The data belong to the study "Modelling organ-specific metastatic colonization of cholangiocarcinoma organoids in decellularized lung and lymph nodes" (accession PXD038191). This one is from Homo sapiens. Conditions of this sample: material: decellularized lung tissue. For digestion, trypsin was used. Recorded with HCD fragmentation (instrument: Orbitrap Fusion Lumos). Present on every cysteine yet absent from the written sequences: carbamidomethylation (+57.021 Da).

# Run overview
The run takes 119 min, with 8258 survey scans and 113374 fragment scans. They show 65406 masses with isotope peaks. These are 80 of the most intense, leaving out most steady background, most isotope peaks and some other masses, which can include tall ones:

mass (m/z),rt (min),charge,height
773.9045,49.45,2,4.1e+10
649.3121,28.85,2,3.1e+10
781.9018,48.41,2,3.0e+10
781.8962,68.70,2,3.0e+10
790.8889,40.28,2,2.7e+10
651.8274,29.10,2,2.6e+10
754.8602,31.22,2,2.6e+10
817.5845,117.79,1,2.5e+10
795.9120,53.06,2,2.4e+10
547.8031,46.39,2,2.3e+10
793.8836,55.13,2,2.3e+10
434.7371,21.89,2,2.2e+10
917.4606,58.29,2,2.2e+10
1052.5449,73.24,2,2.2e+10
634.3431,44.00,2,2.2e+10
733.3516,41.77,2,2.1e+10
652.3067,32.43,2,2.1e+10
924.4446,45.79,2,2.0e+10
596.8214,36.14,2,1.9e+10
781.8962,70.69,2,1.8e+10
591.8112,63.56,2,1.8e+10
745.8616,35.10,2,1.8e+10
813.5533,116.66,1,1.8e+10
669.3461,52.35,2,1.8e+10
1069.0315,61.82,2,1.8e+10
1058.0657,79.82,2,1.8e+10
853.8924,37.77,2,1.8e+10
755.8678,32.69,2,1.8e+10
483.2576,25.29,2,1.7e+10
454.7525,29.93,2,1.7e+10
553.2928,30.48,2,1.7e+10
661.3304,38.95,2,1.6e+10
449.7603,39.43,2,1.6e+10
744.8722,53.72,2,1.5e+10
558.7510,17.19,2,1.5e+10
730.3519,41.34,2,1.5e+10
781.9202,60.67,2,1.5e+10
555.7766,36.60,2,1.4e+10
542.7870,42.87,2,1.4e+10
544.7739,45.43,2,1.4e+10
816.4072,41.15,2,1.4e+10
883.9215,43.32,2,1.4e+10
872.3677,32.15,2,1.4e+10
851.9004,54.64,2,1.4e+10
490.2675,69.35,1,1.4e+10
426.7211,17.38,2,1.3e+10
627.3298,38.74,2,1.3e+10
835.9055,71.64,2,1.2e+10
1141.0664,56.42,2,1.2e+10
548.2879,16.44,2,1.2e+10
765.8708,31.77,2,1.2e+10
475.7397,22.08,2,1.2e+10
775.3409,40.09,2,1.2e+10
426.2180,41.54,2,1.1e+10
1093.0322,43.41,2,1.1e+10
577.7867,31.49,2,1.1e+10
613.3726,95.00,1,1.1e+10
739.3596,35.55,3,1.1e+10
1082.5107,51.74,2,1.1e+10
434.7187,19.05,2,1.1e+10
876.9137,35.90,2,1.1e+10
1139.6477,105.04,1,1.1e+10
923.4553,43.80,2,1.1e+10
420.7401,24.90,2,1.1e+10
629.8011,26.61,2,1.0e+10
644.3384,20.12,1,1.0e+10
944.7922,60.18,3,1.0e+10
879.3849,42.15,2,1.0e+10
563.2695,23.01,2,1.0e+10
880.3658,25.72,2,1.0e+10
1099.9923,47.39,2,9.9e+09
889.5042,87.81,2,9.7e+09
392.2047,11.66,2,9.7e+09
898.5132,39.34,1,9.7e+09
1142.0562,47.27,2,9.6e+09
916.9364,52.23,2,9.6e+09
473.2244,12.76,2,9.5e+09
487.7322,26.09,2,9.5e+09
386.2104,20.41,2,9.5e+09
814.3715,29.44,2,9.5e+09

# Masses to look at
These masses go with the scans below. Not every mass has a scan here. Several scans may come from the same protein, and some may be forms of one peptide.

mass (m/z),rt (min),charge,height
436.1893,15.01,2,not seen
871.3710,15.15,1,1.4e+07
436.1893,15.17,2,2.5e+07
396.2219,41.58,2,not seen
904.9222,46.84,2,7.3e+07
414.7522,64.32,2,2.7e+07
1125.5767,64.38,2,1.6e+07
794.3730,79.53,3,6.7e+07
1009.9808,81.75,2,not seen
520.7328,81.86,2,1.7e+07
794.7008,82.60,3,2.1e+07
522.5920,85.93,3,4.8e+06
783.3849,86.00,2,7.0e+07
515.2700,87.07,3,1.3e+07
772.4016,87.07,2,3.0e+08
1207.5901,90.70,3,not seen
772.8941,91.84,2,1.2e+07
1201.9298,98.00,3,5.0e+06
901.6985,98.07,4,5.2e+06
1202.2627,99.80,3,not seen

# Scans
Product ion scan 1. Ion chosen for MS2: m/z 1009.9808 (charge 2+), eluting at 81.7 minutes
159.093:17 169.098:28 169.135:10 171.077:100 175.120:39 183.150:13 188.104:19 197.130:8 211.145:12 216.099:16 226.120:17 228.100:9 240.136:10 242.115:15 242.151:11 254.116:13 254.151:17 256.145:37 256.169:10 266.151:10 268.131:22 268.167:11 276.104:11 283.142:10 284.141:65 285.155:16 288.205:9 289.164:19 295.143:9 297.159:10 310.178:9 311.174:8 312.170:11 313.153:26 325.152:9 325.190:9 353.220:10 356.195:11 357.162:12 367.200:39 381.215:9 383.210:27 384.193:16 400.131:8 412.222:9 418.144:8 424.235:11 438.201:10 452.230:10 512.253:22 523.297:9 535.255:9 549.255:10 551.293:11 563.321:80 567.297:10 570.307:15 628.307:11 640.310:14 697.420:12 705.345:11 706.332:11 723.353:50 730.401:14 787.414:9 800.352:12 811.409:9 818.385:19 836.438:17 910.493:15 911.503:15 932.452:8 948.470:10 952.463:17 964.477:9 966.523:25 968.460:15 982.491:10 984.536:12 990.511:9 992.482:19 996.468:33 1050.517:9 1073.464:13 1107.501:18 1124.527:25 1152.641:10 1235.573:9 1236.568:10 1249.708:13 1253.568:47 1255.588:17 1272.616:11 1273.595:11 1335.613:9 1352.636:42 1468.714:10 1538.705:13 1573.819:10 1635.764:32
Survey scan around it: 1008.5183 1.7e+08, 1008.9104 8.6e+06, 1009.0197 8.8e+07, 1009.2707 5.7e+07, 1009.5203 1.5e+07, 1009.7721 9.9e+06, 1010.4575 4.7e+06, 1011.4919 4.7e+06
Marked peaks: 159.093 = imm W; 188.104 = a3; 216.099 = b3; 226.120 = GAP internal; 240.136 = APA internal; 254.151 = PVG internal; 266.151 = PAP internal; 285.155 = a4; 295.143 = b4-H2O; 297.159 = GAPA internal; 310.178 = y2; 313.153 = b4; 356.195 = a5; 357.162 = CPV internal; 367.200 = y3; 383.210 = PWV internal; 384.193 = b5; 400.131 = EQC-H2O internal; 418.144 = EQC internal; 452.230 = PAPW internal; 512.253 = PWVE internal; 563.321 = y5; 640.310 = PWVEQ internal; 706.332 = y6-NH3; 723.353 = y6; 818.385 = y13++; 836.438 = y7; 996.468 = y8; 1107.501 = y9-NH3; 1124.527 = y9; 1235.573 = y10-H2O; 1236.568 = y10-H2O isotope; 1253.568 = y10; 1335.613 = y11-NH3; 1352.636 = y11; 1538.705 = y12; 1635.764 = y13
Call: SGAPAPWVEQCICPVGYK (firm)
From: Laminin subunit gamma-2 (LAMC2, Q13753)

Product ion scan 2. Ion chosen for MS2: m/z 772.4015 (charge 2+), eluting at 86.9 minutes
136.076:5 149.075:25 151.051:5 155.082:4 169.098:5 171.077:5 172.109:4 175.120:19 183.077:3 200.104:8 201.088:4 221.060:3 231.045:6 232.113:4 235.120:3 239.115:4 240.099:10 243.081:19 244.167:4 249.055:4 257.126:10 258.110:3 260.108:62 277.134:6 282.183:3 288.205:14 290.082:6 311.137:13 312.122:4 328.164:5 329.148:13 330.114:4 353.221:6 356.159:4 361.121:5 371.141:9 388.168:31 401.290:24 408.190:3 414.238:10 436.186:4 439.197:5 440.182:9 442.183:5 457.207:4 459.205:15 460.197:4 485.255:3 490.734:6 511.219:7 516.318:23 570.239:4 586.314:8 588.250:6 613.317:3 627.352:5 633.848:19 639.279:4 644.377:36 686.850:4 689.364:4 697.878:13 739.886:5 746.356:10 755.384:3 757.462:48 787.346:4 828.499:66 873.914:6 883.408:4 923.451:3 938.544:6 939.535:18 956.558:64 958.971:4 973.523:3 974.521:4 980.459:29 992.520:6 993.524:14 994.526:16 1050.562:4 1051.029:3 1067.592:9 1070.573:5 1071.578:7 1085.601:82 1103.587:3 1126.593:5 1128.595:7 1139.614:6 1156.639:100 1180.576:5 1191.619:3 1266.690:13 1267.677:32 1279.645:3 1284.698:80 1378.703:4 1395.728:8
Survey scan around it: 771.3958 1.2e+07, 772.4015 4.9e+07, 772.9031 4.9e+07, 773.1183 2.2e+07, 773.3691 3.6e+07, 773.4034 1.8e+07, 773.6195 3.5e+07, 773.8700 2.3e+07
Marked peaks: 172.109 = QA-CO internal; 175.120 = y1; 183.077 = AE-H2O internal; 200.104 = QA internal; 201.088 = AE internal; 232.113 = a2; 240.099 = EQ-H2O internal; 243.081 = b2-NH3; 257.126 = QQ internal; 258.110 = EQ internal; 260.108 = b2; 288.205 = y2; 311.137 = QAE-H2O internal; 328.164 = QQA internal; 329.148 = QAE internal; 371.141 = b3-NH3; 388.168 = b3; 401.290 = y3; 442.183 = b4-NH3; 457.207 = QQAE internal; 459.205 = b4; 516.318 = y4; 570.239 = b5-H2O; 588.250 = b5; 627.352 = y5-NH3; 633.848 = y11-H2O++; 644.377 = y5; 697.878 = y12-H2O++; 757.462 = y6; 787.346 = b7; 828.499 = y7; 883.408 = b8-NH3; 938.544 = y8-H2O; 939.535 = y8-NH3; 956.558 = y8; 1067.592 = y9-H2O; 1085.601 = y9; 1139.614 = y10-NH3; 1156.639 = y10; 1266.690 = y11-H2O; 1267.677 = y11-NH3; 1284.698 = y11; 1395.728 = y12-NH3
Call: MQQAEQALQDILR (firm)
From: Laminin subunit gamma-2 (LAMC2, Q13753)

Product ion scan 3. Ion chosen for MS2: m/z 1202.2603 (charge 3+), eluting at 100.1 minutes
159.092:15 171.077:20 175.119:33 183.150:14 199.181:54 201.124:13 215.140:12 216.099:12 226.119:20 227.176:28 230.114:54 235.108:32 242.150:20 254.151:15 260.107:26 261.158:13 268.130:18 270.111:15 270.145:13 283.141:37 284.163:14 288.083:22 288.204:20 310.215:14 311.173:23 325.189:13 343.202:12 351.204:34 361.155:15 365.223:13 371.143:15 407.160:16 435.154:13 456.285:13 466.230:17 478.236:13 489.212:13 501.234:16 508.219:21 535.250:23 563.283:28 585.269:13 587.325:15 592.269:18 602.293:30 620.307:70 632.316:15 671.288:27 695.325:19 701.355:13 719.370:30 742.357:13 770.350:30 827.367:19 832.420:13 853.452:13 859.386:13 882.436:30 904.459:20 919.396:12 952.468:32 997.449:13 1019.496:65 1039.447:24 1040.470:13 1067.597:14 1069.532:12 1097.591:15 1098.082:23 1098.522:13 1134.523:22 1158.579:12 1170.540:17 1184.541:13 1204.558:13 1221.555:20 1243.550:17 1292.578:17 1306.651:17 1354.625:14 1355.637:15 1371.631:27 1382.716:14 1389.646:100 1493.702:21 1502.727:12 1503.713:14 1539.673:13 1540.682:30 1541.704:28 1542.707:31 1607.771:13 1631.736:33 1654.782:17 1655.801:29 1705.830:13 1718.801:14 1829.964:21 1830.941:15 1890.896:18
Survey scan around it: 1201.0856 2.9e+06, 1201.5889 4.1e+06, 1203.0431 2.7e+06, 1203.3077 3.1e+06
Marked peaks: 199.181 = a2; 227.176 = b2; 254.151 = VGP internal; 270.111 = GPN[Deamidated] internal; 310.215 = b3-H2O; 351.204 = y3; 361.155 = TQM internal; 456.285 = b4; 466.230 = y4; 489.212 = TQMQ internal; 508.219 = PASDH internal; 563.283 = y5; 587.325 = b5; 620.307 = y6; 695.325 = y13++; 719.370 = y7; 882.436 = y8; 1019.496 = y9; 1134.523 = y10; 1221.555 = y11; 1371.631 = y13-H2O; 1389.646 = y13; 1502.727 = y14; 1718.801 = y16
Call: LITQMQLSLAESEASLGNTN[Deamidated]IPASDHYVGPN[Deamidated]GFK (tentative); or LITQMQLSLAESEASLGN[Deamidated]TNIPASDHYVGPN[Deamidated]GFK (speculative); or LITQMQ[Deamidated]LSLAESEASLGNTNIPASDHYVGPN[Deamidated]GFK (speculative)
From: Laminin subunit gamma-2 (LAMC2, Q13753), if the peptide is right

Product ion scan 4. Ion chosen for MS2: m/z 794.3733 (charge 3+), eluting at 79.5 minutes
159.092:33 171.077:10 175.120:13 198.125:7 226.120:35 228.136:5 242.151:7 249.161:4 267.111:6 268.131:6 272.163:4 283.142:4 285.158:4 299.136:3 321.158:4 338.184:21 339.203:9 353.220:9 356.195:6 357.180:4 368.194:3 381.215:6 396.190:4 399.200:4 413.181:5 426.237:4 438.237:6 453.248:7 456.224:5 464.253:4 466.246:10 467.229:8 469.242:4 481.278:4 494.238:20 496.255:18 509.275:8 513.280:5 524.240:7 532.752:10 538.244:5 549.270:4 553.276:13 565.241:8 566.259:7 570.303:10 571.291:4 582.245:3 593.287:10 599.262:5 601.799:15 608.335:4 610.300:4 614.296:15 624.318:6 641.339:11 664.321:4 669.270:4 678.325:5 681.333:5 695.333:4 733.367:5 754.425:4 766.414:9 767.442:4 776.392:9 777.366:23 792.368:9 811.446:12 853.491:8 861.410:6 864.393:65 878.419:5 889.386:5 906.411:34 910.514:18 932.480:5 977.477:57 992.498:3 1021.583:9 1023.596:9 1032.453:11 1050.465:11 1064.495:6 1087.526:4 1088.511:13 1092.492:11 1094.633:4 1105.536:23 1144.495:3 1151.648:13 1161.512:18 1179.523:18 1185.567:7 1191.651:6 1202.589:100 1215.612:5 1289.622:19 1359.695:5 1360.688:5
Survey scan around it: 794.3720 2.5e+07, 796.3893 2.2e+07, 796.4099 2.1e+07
Marked peaks: 159.092 = imm W; 175.120 = y1; 198.125 = PQ-CO internal; 226.120 = PQ internal; 228.136 = b2; 242.151 = QL internal; 267.111 = EH internal; 299.136 = y4-NH3++; 321.158 = y2-NH3; 338.184 = y2; 339.203 = PQL internal; 357.180 = b3; 413.181 = PSNN internal; 426.237 = SPQL internal; 466.246 = a4; 467.229 = y3; 494.238 = b4; 553.276 = y8++; 593.287 = y9-NH3++; 599.262 = PSNNW internal; 601.799 = y9++; 614.296 = y4; 678.325 = b6; 777.366 = y5; 792.368 = b7; 864.393 = y6; 878.419 = a8; 889.386 = b8-NH3; 906.411 = b8; 977.477 = y7; 1064.495 = a9; 1087.526 = y8-H2O; 1088.511 = y8-NH3; 1092.492 = b9; 1105.536 = y8; 1161.512 = b10-H2O; 1179.523 = b10; 1185.567 = y9-NH3; 1202.589 = y9; 1289.622 = y10
Call: LNEHPSNNWSPQLSYFEYR (firm)
From: Laminin subunit gamma-2 (LAMC2, Q13753)

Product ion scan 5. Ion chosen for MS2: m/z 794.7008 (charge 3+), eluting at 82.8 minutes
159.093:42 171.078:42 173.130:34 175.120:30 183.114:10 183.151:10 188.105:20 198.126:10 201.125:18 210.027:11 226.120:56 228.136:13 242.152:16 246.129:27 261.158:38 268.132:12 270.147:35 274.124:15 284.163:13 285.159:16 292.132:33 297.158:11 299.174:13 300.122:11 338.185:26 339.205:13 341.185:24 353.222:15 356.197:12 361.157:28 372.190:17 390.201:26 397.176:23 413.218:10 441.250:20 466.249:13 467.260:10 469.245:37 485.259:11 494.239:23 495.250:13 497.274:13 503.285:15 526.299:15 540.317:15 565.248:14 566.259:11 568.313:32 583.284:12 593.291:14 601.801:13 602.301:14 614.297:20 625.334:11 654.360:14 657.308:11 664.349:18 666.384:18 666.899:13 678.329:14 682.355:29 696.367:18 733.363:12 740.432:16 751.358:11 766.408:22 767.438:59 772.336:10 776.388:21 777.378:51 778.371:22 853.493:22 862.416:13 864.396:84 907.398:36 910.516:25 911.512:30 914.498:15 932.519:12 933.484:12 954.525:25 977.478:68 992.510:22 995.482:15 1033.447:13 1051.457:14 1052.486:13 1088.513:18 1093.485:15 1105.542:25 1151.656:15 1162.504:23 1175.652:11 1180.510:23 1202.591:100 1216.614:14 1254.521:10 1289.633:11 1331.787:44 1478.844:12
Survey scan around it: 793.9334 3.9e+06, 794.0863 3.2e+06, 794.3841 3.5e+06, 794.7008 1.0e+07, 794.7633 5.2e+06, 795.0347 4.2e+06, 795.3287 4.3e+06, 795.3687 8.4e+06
Against scan 4, the neutral mass is about 0.98 Da heavier. The peaks in common include scan 4's y2, y4, y6, y7, y8, y9, y9++ and y10. Moved by the same mass: that scan's b8 to 907.398, b9 to 1093.485, b10 to 1180.510.
Marked peaks: 159.093 = imm W; 175.120 = y1; 228.136 = b2; 338.185 = y2; 339.205 = PQL internal; 466.249 = a4; 494.239 = b4; 593.291 = y9-NH3++; 601.801 = y9++; 602.301 = y9++ isotope; 614.297 = y4; 678.329 = b6; 864.396 = y6; 907.398 = b8; 977.478 = y7; 1088.513 = y8-NH3; 1093.485 = b9; 1105.542 = y8; 1162.504 = b10-H2O; 1180.510 = b10; 1202.591 = y9; 1289.633 = y10
Call: LNEHPSNN[Deamidated]WSPQLSYFEYR (fair); or LNEHPSN[Deamidated]NWSPQLSYFEYR (speculative)
From: Laminin subunit gamma-2 (LAMC2, Q13753)

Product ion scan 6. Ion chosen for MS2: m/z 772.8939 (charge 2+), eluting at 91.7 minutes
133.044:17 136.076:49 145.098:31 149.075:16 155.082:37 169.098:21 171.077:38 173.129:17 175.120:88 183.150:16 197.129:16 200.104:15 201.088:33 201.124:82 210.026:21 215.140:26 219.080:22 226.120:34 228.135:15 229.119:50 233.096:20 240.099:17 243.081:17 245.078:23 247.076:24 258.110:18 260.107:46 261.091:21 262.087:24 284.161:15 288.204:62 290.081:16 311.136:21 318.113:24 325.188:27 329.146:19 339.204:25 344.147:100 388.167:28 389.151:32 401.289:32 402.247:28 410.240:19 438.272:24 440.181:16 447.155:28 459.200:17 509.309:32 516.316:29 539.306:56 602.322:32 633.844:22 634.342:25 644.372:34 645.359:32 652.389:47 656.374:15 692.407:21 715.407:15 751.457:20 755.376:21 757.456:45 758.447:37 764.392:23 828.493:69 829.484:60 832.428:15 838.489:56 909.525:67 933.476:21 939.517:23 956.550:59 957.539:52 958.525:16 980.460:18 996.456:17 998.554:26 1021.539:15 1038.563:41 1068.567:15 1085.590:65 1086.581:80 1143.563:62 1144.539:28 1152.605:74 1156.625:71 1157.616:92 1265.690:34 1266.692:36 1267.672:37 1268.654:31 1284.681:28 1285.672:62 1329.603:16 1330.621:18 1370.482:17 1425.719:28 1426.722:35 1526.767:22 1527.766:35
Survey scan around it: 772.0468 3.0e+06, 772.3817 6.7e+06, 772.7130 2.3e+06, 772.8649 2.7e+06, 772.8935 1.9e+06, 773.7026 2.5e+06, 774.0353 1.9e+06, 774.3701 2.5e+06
Against scan 2, this peptide measures about 0.98 Da heavier. Shared peaks include that scan's b4, y1, y2, y3, y4, y5, y6 and y7. Moved by the same mass: that scan's y8 to 957.539, y9 to 1086.581, y10 to 1157.616, y11 to 1285.672.
Marked peaks: 175.120 = y1; 243.081 = b2-NH3; 260.107 = b2; 288.204 = y2; 311.136 = QAE-H2O internal; 329.146 = QAE internal; 388.167 = b3; 401.289 = y3; 459.200 = b4; 516.316 = y4; 634.342 = y11-H2O++; 644.372 = y5; 757.456 = y6; 828.493 = y7; 939.517 = y8-H2O; 957.539 = y8; 1068.567 = y9-H2O; 1086.581 = y9; 1157.616 = y10; 1267.672 = y11-H2O; 1268.654 = y11-NH3; 1285.672 = y11
Call: MQQAEQ[Deamidated]ALQDILR (fair); or MQQAEQALQ[Deamidated]DILR (speculative)
From: Laminin subunit gamma-2 (LAMC2, Q13753)

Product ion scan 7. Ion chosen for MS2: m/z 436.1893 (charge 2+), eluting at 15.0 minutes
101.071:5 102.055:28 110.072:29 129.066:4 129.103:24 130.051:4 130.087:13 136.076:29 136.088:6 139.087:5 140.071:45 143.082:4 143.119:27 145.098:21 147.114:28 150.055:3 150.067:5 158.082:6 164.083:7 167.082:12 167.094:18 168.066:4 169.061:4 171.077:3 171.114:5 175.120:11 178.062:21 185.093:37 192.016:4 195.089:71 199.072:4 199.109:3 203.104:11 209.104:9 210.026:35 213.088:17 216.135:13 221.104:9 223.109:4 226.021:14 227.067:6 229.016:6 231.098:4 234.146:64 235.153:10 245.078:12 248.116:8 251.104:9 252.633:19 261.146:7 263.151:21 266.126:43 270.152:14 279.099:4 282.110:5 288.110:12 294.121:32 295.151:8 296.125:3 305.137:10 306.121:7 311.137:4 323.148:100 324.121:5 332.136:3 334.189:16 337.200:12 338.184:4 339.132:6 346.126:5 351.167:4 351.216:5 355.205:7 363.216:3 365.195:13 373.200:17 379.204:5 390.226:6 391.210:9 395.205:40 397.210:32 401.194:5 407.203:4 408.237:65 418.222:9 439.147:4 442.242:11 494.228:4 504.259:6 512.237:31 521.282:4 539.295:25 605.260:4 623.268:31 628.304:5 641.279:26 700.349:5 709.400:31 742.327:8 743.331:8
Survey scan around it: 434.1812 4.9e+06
Marked peaks: 102.055 = a1; 129.103 = y1-H2O; 130.087 = y1-NH3; 136.076 = imm Y; 147.114 = y1; 203.104 = a2; 213.088 = b2-H2O; 216.135 = y2-H2O; 231.098 = b2; 234.146 = y2; 346.126 = TED internal; 397.210 = y3; 494.228 = y4-H2O; 512.237 = y4; 623.268 = y5-H2O; 641.279 = y5; 742.327 = y6
Call: ETEDYSK (firm)
From: Laminin subunit gamma-2 (LAMC2, Q13753)

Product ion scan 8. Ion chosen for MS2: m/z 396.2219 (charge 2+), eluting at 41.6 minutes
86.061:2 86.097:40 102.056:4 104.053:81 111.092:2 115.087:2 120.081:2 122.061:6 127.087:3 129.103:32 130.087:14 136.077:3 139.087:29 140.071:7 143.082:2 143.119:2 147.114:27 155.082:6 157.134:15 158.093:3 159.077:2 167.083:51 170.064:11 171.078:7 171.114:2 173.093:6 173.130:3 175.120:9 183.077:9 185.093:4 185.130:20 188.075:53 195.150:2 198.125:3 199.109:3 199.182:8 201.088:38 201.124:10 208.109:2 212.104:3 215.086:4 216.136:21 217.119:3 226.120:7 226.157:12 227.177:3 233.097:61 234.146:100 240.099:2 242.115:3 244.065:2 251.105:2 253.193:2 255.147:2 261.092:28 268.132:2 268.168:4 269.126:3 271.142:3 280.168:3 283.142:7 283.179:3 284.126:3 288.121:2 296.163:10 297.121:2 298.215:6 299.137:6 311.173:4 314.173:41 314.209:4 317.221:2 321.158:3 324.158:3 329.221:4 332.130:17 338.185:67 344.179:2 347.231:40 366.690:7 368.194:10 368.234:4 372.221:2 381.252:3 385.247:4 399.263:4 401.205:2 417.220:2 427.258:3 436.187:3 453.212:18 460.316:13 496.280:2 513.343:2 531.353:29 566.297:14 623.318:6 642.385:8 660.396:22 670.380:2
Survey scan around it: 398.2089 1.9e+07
Marked peaks: 86.097 = imm L/I; 102.056 = imm E; 104.053 = imm M; 129.103 = y1-H2O; 130.087 = y1-NH3; 147.114 = y1; 157.134 = AL-CO internal; 173.093 = EA-CO internal; 173.130 = IS-CO internal; 183.077 = EA-H2O internal; 185.130 = AL internal; 199.182 = LI-CO internal; 201.088 = EA internal; 201.124 = IS internal; 216.136 = y2-H2O; 217.119 = y2-NH3; 227.177 = LI internal; 233.097 = a2; 234.146 = y2; 261.092 = b2; 296.163 = EAL-H2O internal; 298.215 = ALI internal; 314.173 = EAL internal; 314.209 = LIS internal; 329.221 = y3-H2O; 332.130 = b3; 347.231 = y3; 385.247 = ALIS internal; 427.258 = EALI internal; 460.316 = y4; 513.343 = y5-H2O; 531.353 = y5; 642.385 = y6-H2O; 660.396 = y6
Call: MEALISK (firm)
From: Laminin subunit gamma-2 (LAMC2, Q13753)

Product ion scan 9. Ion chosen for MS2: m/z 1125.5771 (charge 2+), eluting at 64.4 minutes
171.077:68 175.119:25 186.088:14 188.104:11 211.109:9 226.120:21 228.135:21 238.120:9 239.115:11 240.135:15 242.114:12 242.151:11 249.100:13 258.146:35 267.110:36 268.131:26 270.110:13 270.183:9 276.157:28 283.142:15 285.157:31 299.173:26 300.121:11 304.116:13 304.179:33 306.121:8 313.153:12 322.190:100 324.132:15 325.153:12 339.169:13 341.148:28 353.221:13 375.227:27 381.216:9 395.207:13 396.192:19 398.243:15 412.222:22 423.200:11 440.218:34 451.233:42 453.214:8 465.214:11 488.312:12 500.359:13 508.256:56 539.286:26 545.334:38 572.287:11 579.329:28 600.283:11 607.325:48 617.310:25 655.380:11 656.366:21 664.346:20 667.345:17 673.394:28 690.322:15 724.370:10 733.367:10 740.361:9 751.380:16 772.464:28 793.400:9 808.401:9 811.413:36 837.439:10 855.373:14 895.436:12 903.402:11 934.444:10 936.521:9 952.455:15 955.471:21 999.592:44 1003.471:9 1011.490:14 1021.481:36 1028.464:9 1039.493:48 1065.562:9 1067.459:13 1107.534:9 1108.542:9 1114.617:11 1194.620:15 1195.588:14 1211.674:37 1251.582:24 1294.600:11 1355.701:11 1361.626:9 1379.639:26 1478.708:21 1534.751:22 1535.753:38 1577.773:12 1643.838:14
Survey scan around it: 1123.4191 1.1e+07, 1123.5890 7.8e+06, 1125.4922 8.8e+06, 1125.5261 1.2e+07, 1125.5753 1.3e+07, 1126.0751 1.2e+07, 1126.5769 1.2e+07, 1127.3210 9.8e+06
Marked peaks: 186.088 = QG internal; 228.135 = VQ internal; 239.115 = HE-CO internal; 242.114 = GSP internal; 249.100 = HE-H2O internal; 258.146 = y2-H2O; 267.110 = HE internal; 270.110 = PDG internal; 270.183 = AVV internal; 276.157 = y2; 285.157 = VQG internal; 299.173 = QGL internal; 300.121 = SPD internal; 304.179 = b3-H2O; 306.121 = HEG-H2O internal; 322.190 = b3; 324.132 = HEG internal; 341.148 = PDGA internal; 375.227 = y3; 398.243 = AVVQ internal; 423.200 = HEGV internal; 440.218 = PDGAV internal; 451.233 = b4; 488.312 = y4; 508.256 = b5; 539.286 = PDGAVV internal; 545.334 = y5; 579.329 = a6; 607.325 = b6; 655.380 = y6-H2O; 656.366 = y6-NH3; 664.346 = b7; 673.394 = y6; 690.322 = b16++; 733.367 = b8-H2O; 751.380 = b8; 772.464 = y7; 808.401 = b9; 895.436 = b10; 934.444 = b11-H2O; 952.455 = b11; 999.592 = y10; 1011.490 = a12; 1021.481 = b12-H2O; 1039.493 = b12; 1114.617 = y11; 1211.674 = y12; 1251.582 = b14; 1361.626 = b16-H2O; 1379.639 = b16; 1478.708 = b17; 1577.773 = b18; 1643.838 = y18
Call: ALHEGVGSGSGSPDGAVVQGLVEK (firm)
From: Laminin subunit gamma-2 (LAMC2, Q13753)

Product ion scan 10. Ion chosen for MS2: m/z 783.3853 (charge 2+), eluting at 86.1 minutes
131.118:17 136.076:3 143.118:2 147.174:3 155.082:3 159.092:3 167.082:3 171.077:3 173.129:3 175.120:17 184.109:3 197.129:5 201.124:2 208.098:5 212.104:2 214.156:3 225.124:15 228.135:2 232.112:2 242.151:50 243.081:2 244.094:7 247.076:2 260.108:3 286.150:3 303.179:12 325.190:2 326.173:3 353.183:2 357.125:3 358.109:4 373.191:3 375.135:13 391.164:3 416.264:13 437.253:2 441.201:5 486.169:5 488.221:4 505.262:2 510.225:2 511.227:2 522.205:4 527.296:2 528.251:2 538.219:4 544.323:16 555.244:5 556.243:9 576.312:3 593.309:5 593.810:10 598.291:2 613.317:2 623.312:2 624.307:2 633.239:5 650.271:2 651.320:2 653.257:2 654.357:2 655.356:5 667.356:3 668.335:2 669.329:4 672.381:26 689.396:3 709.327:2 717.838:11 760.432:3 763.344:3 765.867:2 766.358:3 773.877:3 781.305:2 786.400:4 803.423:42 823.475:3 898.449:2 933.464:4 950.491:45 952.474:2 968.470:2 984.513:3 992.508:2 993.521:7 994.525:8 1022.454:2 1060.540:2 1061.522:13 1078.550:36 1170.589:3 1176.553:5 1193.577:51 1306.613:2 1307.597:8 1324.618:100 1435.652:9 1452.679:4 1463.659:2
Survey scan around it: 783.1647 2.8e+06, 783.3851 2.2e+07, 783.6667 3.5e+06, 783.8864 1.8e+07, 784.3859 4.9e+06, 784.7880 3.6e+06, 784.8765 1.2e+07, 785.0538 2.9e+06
Marked peaks: 175.120 = y1; 214.156 = a2; 225.124 = b2-NH3; 232.112 = QM-CO internal; 242.151 = b2; 244.094 = DQ internal; 247.076 = MD internal; 260.108 = QM internal; 286.150 = y2-NH3; 303.179 = y2; 373.191 = b3; 375.135 = QMD internal; 391.164 = DQF internal; 416.264 = y3; 488.221 = b4; 522.205 = MDQF internal; 527.296 = y4-NH3; 544.323 = y4; 655.356 = y5-NH3; 672.381 = y5; 717.838 = y11-H2O++; 763.344 = b6; 786.400 = y6-NH3; 803.423 = y6; 933.464 = y7-NH3; 950.491 = y7; 1022.454 = b8; 1061.522 = y8-NH3; 1078.550 = y8; 1176.553 = y9-NH3; 1193.577 = y9; 1306.613 = y10-H2O; 1307.597 = y10-NH3; 1324.618 = y10; 1435.652 = y11-NH3; 1452.679 = y11
Call: IQMDQFMQQLQR (firm)
From: Laminin subunit gamma-2 (LAMC2, Q13753)

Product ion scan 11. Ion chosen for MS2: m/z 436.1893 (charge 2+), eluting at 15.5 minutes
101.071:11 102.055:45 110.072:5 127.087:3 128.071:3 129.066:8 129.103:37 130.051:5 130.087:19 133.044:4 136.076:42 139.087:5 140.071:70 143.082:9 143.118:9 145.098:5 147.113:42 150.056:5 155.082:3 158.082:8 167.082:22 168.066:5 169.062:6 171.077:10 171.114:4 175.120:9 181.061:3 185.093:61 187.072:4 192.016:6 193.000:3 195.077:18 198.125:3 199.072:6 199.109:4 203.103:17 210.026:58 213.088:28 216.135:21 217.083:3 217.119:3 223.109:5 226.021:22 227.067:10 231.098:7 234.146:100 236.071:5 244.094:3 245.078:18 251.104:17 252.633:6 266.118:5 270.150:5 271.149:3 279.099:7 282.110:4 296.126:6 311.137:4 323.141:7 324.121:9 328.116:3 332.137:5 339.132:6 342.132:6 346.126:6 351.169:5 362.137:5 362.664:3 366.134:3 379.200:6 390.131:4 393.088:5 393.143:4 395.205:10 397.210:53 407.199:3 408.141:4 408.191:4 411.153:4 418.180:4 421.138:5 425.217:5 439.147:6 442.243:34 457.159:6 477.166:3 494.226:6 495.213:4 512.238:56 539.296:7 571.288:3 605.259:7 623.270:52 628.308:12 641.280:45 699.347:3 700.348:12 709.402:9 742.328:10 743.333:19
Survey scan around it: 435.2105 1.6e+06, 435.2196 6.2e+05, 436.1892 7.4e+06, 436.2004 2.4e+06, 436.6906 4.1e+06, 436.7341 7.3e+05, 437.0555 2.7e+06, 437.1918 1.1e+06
The same precursor as scan 7. Shared peaks include that scan's b2, y1, y2, y3, y4, y5 and y6.
Marked peaks: 102.055 = a1; 129.103 = y1-H2O; 130.087 = y1-NH3; 136.076 = imm Y; 147.113 = y1; 203.103 = a2; 213.088 = b2-H2O; 216.135 = y2-H2O; 217.083 = ED-CO internal; 217.119 = y2-NH3; 223.109 = YS-CO internal; 227.067 = ED-H2O internal; 231.098 = b2; 234.146 = y2; 245.078 = ED internal; 251.104 = YS internal; 279.099 = DY internal; 328.116 = TED-H2O internal; 342.132 = b3-H2O; 346.126 = TED internal; 362.664 = y6-H2O++; 366.134 = DYS internal; 379.200 = y3-H2O; 390.131 = EDY-H2O internal; 397.210 = y3; 408.141 = EDY internal; 457.159 = b4-H2O; 494.226 = y4-H2O; 495.213 = y4-NH3; 512.238 = y4; 623.270 = y5-H2O; 641.280 = y5; 742.328 = y6
Call: ETEDYSK (firm)
From: Laminin subunit gamma-2 (LAMC2, Q13753)

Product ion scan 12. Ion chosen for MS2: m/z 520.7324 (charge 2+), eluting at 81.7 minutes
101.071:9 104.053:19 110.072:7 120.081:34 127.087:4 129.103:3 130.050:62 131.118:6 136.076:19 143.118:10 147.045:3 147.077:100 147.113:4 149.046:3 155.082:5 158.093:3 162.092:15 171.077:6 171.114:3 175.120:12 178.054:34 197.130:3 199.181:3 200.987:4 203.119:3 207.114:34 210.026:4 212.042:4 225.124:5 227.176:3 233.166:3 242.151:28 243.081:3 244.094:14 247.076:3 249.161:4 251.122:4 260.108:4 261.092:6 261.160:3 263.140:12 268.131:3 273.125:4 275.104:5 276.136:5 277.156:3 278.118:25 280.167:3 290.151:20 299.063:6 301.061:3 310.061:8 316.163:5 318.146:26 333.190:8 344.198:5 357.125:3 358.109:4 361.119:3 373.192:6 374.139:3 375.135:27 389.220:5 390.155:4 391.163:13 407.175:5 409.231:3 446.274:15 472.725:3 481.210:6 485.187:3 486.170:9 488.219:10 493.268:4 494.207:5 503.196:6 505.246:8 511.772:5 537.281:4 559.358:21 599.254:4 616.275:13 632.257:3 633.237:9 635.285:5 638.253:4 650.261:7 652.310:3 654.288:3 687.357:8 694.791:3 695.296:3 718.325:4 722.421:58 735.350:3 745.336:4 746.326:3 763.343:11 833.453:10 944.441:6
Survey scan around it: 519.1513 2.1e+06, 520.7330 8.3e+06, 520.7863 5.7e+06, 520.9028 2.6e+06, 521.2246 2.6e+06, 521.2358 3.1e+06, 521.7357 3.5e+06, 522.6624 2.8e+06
Compared with scan 10, this peptide measures about 525.31 Da lighter. The peaks in common include that scan's b2, b3, b4 and b6. Shifted by that mass: scan 10's y5 to 147.077 (y1 here), y6 to 278.118 (y2 here).
Marked peaks: 101.071 = imm Q; 104.053 = imm M; 120.081 = imm F; 130.050 = y1-NH3; 147.077 = y1; 225.124 = b2-NH3; 242.151 = b2; 260.108 = y2-H2O; 261.092 = y2-NH3; 278.118 = y2; 373.192 = b3; 375.135 = QMD internal; 391.163 = DQF internal; 407.175 = y3-H2O; 488.219 = b4; 503.196 = QMDQ internal; 599.254 = b5-NH3; 616.275 = b5; 650.261 = y5-H2O; 735.350 = a6; 745.336 = b6-H2O; 746.326 = b6-NH3; 763.343 = b6
Call: IQMDQFMQ (firm)
From: Laminin subunit gamma-2 (LAMC2, Q13753)

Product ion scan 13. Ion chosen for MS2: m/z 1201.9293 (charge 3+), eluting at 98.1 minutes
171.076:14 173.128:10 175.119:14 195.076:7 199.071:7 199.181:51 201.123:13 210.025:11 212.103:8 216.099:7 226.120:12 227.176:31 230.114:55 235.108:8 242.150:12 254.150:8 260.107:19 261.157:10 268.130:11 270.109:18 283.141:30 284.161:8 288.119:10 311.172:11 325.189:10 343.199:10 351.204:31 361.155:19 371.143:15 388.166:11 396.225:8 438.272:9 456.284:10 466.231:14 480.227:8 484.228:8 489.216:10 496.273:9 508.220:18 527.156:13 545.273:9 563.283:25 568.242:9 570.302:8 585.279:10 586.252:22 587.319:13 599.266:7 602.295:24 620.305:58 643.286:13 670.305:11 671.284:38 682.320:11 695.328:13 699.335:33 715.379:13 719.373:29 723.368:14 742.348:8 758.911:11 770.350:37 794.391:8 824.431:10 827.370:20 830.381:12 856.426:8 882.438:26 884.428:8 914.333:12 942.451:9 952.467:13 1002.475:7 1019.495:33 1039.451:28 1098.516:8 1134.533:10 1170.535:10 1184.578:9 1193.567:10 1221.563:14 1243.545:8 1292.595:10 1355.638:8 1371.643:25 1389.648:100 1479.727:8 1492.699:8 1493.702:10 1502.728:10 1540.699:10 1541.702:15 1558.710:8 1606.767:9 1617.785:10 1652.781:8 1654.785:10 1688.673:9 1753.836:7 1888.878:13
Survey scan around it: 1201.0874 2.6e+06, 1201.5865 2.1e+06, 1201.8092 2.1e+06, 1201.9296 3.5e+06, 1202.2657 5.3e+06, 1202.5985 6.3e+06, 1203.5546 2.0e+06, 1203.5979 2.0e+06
Marked peaks: 199.181 = a2; 227.176 = b2; 254.150 = VGP internal; 270.109 = GPN[Deamidated] internal; 288.119 = AES internal; 325.189 = NIP internal; 343.199 = ITQ internal; 351.204 = y3; 361.155 = TQM internal; 388.166 = QMQ internal; 396.225 = NIPA internal; 438.272 = b4-H2O; 456.284 = b4; 466.231 = y4; 489.216 = TQMQ internal; 508.220 = PASDH internal; 563.283 = y5; 570.302 = b5-NH3; 587.319 = b5; 620.305 = y6; 671.284 = PASDHY internal; 695.328 = y13++; 715.379 = b6; 719.373 = y7; 882.438 = y8; 1002.475 = y9-NH3; 1019.495 = y9; 1134.533 = y10; 1221.563 = y11; 1292.595 = y12; 1371.643 = y13-H2O; 1389.648 = y13; 1502.728 = y14; 1888.878 = y18
Call: LITQMQLSLAESEASLGNTNIPASDHYVGPN[Deamidated]GFK (firm)
From: Laminin subunit gamma-2 (LAMC2, Q13753)

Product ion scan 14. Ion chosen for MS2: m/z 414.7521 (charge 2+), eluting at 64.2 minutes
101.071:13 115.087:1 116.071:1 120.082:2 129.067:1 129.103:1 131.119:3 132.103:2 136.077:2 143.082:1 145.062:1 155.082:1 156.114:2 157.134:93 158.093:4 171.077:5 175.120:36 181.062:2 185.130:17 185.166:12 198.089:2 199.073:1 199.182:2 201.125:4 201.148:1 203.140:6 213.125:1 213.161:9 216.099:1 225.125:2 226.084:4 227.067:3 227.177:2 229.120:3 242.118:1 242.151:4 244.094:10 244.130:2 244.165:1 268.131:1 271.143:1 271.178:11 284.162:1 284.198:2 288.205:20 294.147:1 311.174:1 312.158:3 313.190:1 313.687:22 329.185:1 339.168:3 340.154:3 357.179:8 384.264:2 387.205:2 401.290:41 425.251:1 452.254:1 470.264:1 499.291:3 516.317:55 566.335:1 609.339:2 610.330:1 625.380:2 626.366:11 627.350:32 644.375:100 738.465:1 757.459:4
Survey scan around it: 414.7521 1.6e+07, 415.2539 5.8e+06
Against scan 2, the neutral mass is about 715.30 Da lighter. The peaks in common include that scan's y1, y2, y3, y4, y5 and y6.
Marked peaks: 101.071 = imm Q; 157.134 = a2; 158.093 = y1-NH3; 175.120 = y1; 185.130 = b2; 199.182 = IL-CO internal; 201.125 = DI-CO internal; 216.099 = QD-CO internal; 227.177 = IL internal; 229.120 = DI internal; 242.151 = LQ internal; 244.094 = QD internal; 271.178 = y2-NH3; 288.205 = y2; 313.190 = b3; 313.687 = y5-H2O++; 357.179 = LQD internal; 384.264 = y3-NH3; 401.290 = y3; 470.264 = LQDI internal; 499.291 = y4-NH3; 516.317 = y4; 626.366 = y5-H2O; 627.350 = y5-NH3; 644.375 = y5; 757.459 = y6
Call: ALQDILR (firm)
From: Laminin subunit gamma-2 (LAMC2, Q13753) (or a close relative)

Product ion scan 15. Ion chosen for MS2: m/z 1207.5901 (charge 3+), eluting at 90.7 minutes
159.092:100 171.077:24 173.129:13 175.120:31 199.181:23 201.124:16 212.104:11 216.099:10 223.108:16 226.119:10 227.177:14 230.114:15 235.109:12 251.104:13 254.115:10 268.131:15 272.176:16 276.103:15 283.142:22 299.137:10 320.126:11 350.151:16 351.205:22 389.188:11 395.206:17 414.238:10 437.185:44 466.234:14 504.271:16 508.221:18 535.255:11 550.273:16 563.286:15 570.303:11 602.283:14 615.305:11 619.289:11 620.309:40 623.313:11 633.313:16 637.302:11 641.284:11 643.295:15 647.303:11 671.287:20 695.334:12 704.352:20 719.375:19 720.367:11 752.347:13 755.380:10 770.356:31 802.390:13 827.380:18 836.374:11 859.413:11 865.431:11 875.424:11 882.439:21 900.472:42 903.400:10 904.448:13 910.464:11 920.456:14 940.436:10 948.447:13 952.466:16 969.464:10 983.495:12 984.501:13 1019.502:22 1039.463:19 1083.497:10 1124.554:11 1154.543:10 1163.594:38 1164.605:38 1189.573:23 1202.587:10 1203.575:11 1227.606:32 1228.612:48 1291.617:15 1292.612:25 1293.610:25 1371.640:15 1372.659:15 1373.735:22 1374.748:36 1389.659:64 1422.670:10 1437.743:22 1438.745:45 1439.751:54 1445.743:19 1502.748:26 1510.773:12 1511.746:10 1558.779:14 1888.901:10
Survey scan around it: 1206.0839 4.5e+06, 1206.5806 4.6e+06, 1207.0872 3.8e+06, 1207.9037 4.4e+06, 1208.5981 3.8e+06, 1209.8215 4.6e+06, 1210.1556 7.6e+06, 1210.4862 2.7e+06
Marked peaks: 199.181 = a2; 227.177 = b2; 320.126 = N[Deamidated]GF internal; 351.205 = y3; 466.234 = y4; 508.221 = PASDH internal; 563.286 = y5; 602.283 = y11-H2O++; 620.309 = y6; 671.287 = PASDHY internal; 695.334 = y13++; 719.375 = y7; 859.413 = y16++; 865.431 = y8-NH3; 882.439 = y8; 1019.502 = y9; 1203.575 = y11-H2O; 1228.612 = b11-NH3; 1292.612 = y12; 1293.610 = y12 isotope; 1371.640 = y13-H2O; 1389.659 = y13; 1502.748 = y14; 1888.901 = y18
Call: LITQM[Oxidation]Q[Deamidated]LSLAESEASLGNTNIPASDHYVGPN[Deamidated]GFK (tentative); or LITQ[Deamidated]M[Oxidation]QLSLAESEASLGNTNIPASDHYVGPN[Deamidated]GFK (speculative); or LITQM[Oxidation]QLSLAESEASLGN[Deamidated]TNIPASDHYVGPN[Deamidated]GFK (speculative)
From: Laminin subunit gamma-2 (LAMC2, Q13753), if the peptide is right

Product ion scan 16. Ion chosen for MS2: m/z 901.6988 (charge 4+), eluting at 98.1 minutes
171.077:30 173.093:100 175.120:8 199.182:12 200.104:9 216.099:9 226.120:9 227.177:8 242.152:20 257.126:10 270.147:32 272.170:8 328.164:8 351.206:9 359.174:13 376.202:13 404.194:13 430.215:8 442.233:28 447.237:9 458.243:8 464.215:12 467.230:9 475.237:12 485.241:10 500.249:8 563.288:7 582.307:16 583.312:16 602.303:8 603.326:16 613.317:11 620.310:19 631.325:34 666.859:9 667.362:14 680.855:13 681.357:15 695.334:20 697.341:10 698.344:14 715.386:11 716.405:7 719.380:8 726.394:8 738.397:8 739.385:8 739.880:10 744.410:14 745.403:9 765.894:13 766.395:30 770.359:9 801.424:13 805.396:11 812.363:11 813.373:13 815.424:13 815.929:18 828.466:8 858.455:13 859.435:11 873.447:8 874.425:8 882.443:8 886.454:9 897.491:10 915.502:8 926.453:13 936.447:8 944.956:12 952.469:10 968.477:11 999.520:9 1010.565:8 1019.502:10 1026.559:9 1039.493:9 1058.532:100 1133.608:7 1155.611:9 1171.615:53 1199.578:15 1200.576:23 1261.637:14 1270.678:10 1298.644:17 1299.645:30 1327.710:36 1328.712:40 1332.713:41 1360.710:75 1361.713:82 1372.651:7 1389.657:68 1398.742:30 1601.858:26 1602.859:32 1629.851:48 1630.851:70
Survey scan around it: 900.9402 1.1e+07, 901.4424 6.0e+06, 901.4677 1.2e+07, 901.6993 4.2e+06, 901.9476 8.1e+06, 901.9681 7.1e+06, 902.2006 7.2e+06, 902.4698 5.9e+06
The same neutral mass as scan 13, in a different charge state and at about the same time. The peaks in common include scan 13's y3, y5, y6, y7, y8, y9, y13 and y13++.
Marked peaks: 199.182 = a2; 227.177 = b2; 351.206 = y3; 563.288 = y5; 620.310 = y6; 695.334 = y13++; 715.386 = b6; 719.380 = y7; 828.466 = b7; 882.443 = y8; 897.491 = b8-H2O; 915.502 = b8; 936.447 = y18-NH3++; 944.956 = y18++; 1019.502 = y9; 1389.657 = y13
Call: LITQMQLSLAESEASLGNTNIPASDHYVGPN[Deamidated]GFK (good)
From: Laminin subunit gamma-2 (LAMC2, Q13753)

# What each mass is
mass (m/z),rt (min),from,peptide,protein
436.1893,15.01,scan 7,ETEDYSK,LAMC2
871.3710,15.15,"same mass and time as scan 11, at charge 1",ETEDYSK,LAMC2
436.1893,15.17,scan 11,ETEDYSK,LAMC2
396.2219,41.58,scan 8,MEALISK,LAMC2
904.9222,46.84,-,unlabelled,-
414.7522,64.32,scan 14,ALQDILR,LAMC2 (or a close relative)
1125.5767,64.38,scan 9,ALHEGVGSGSGSPDGAVVQGLVEK,LAMC2
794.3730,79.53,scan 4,LNEHPSNNWSPQLSYFEYR,LAMC2
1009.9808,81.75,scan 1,SGAPAPWVEQCICPVGYK,LAMC2
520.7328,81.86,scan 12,IQMDQFMQ,LAMC2
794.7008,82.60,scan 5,LNEHPSNN[Deamidated]WSPQLSYFEYR (site uncertain),LAMC2
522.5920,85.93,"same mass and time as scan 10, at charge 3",IQMDQFMQQLQR,LAMC2
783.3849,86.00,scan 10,IQMDQFMQQLQR,LAMC2
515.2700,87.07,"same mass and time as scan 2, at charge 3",MQQAEQALQDILR,LAMC2
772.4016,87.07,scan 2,MQQAEQALQDILR,LAMC2
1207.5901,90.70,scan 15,LITQM[Oxidation]Q[Deamidated]LSLAESEASLGNTNIPASDHYVGPN[Deamidated]GFK (only a guess),"LAMC2, if the peptide is right"
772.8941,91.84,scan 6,MQQAEQ[Deamidated]ALQDILR (site uncertain),LAMC2
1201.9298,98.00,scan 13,LITQMQLSLAESEASLGNTNIPASDHYVGPN[Deamidated]GFK,LAMC2
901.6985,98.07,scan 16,LITQMQLSLAESEASLGNTNIPASDHYVGPN[Deamidated]GFK,LAMC2
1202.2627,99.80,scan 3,LITQMQLSLAESEASLGNTN[Deamidated]IPASDHYVGPN[Deamidated]GFK (uncertain),"LAMC2, if the peptide is right"

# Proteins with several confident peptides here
- Scans 1, 2, 4, 5, 6, 7, 8, 9, 10, 11, 12, 13, 14 and 16: 10 peptides of Laminin subunit gamma-2 (LAMC2, Q13753). These scans cover residues 319-337, 372-389, 618-636, 653-665, 722-755, 781-787 and 796-819 of its 1193 residues. 1 of the peptides could also come from a close relative. Scans 3 and 15 may belong here too.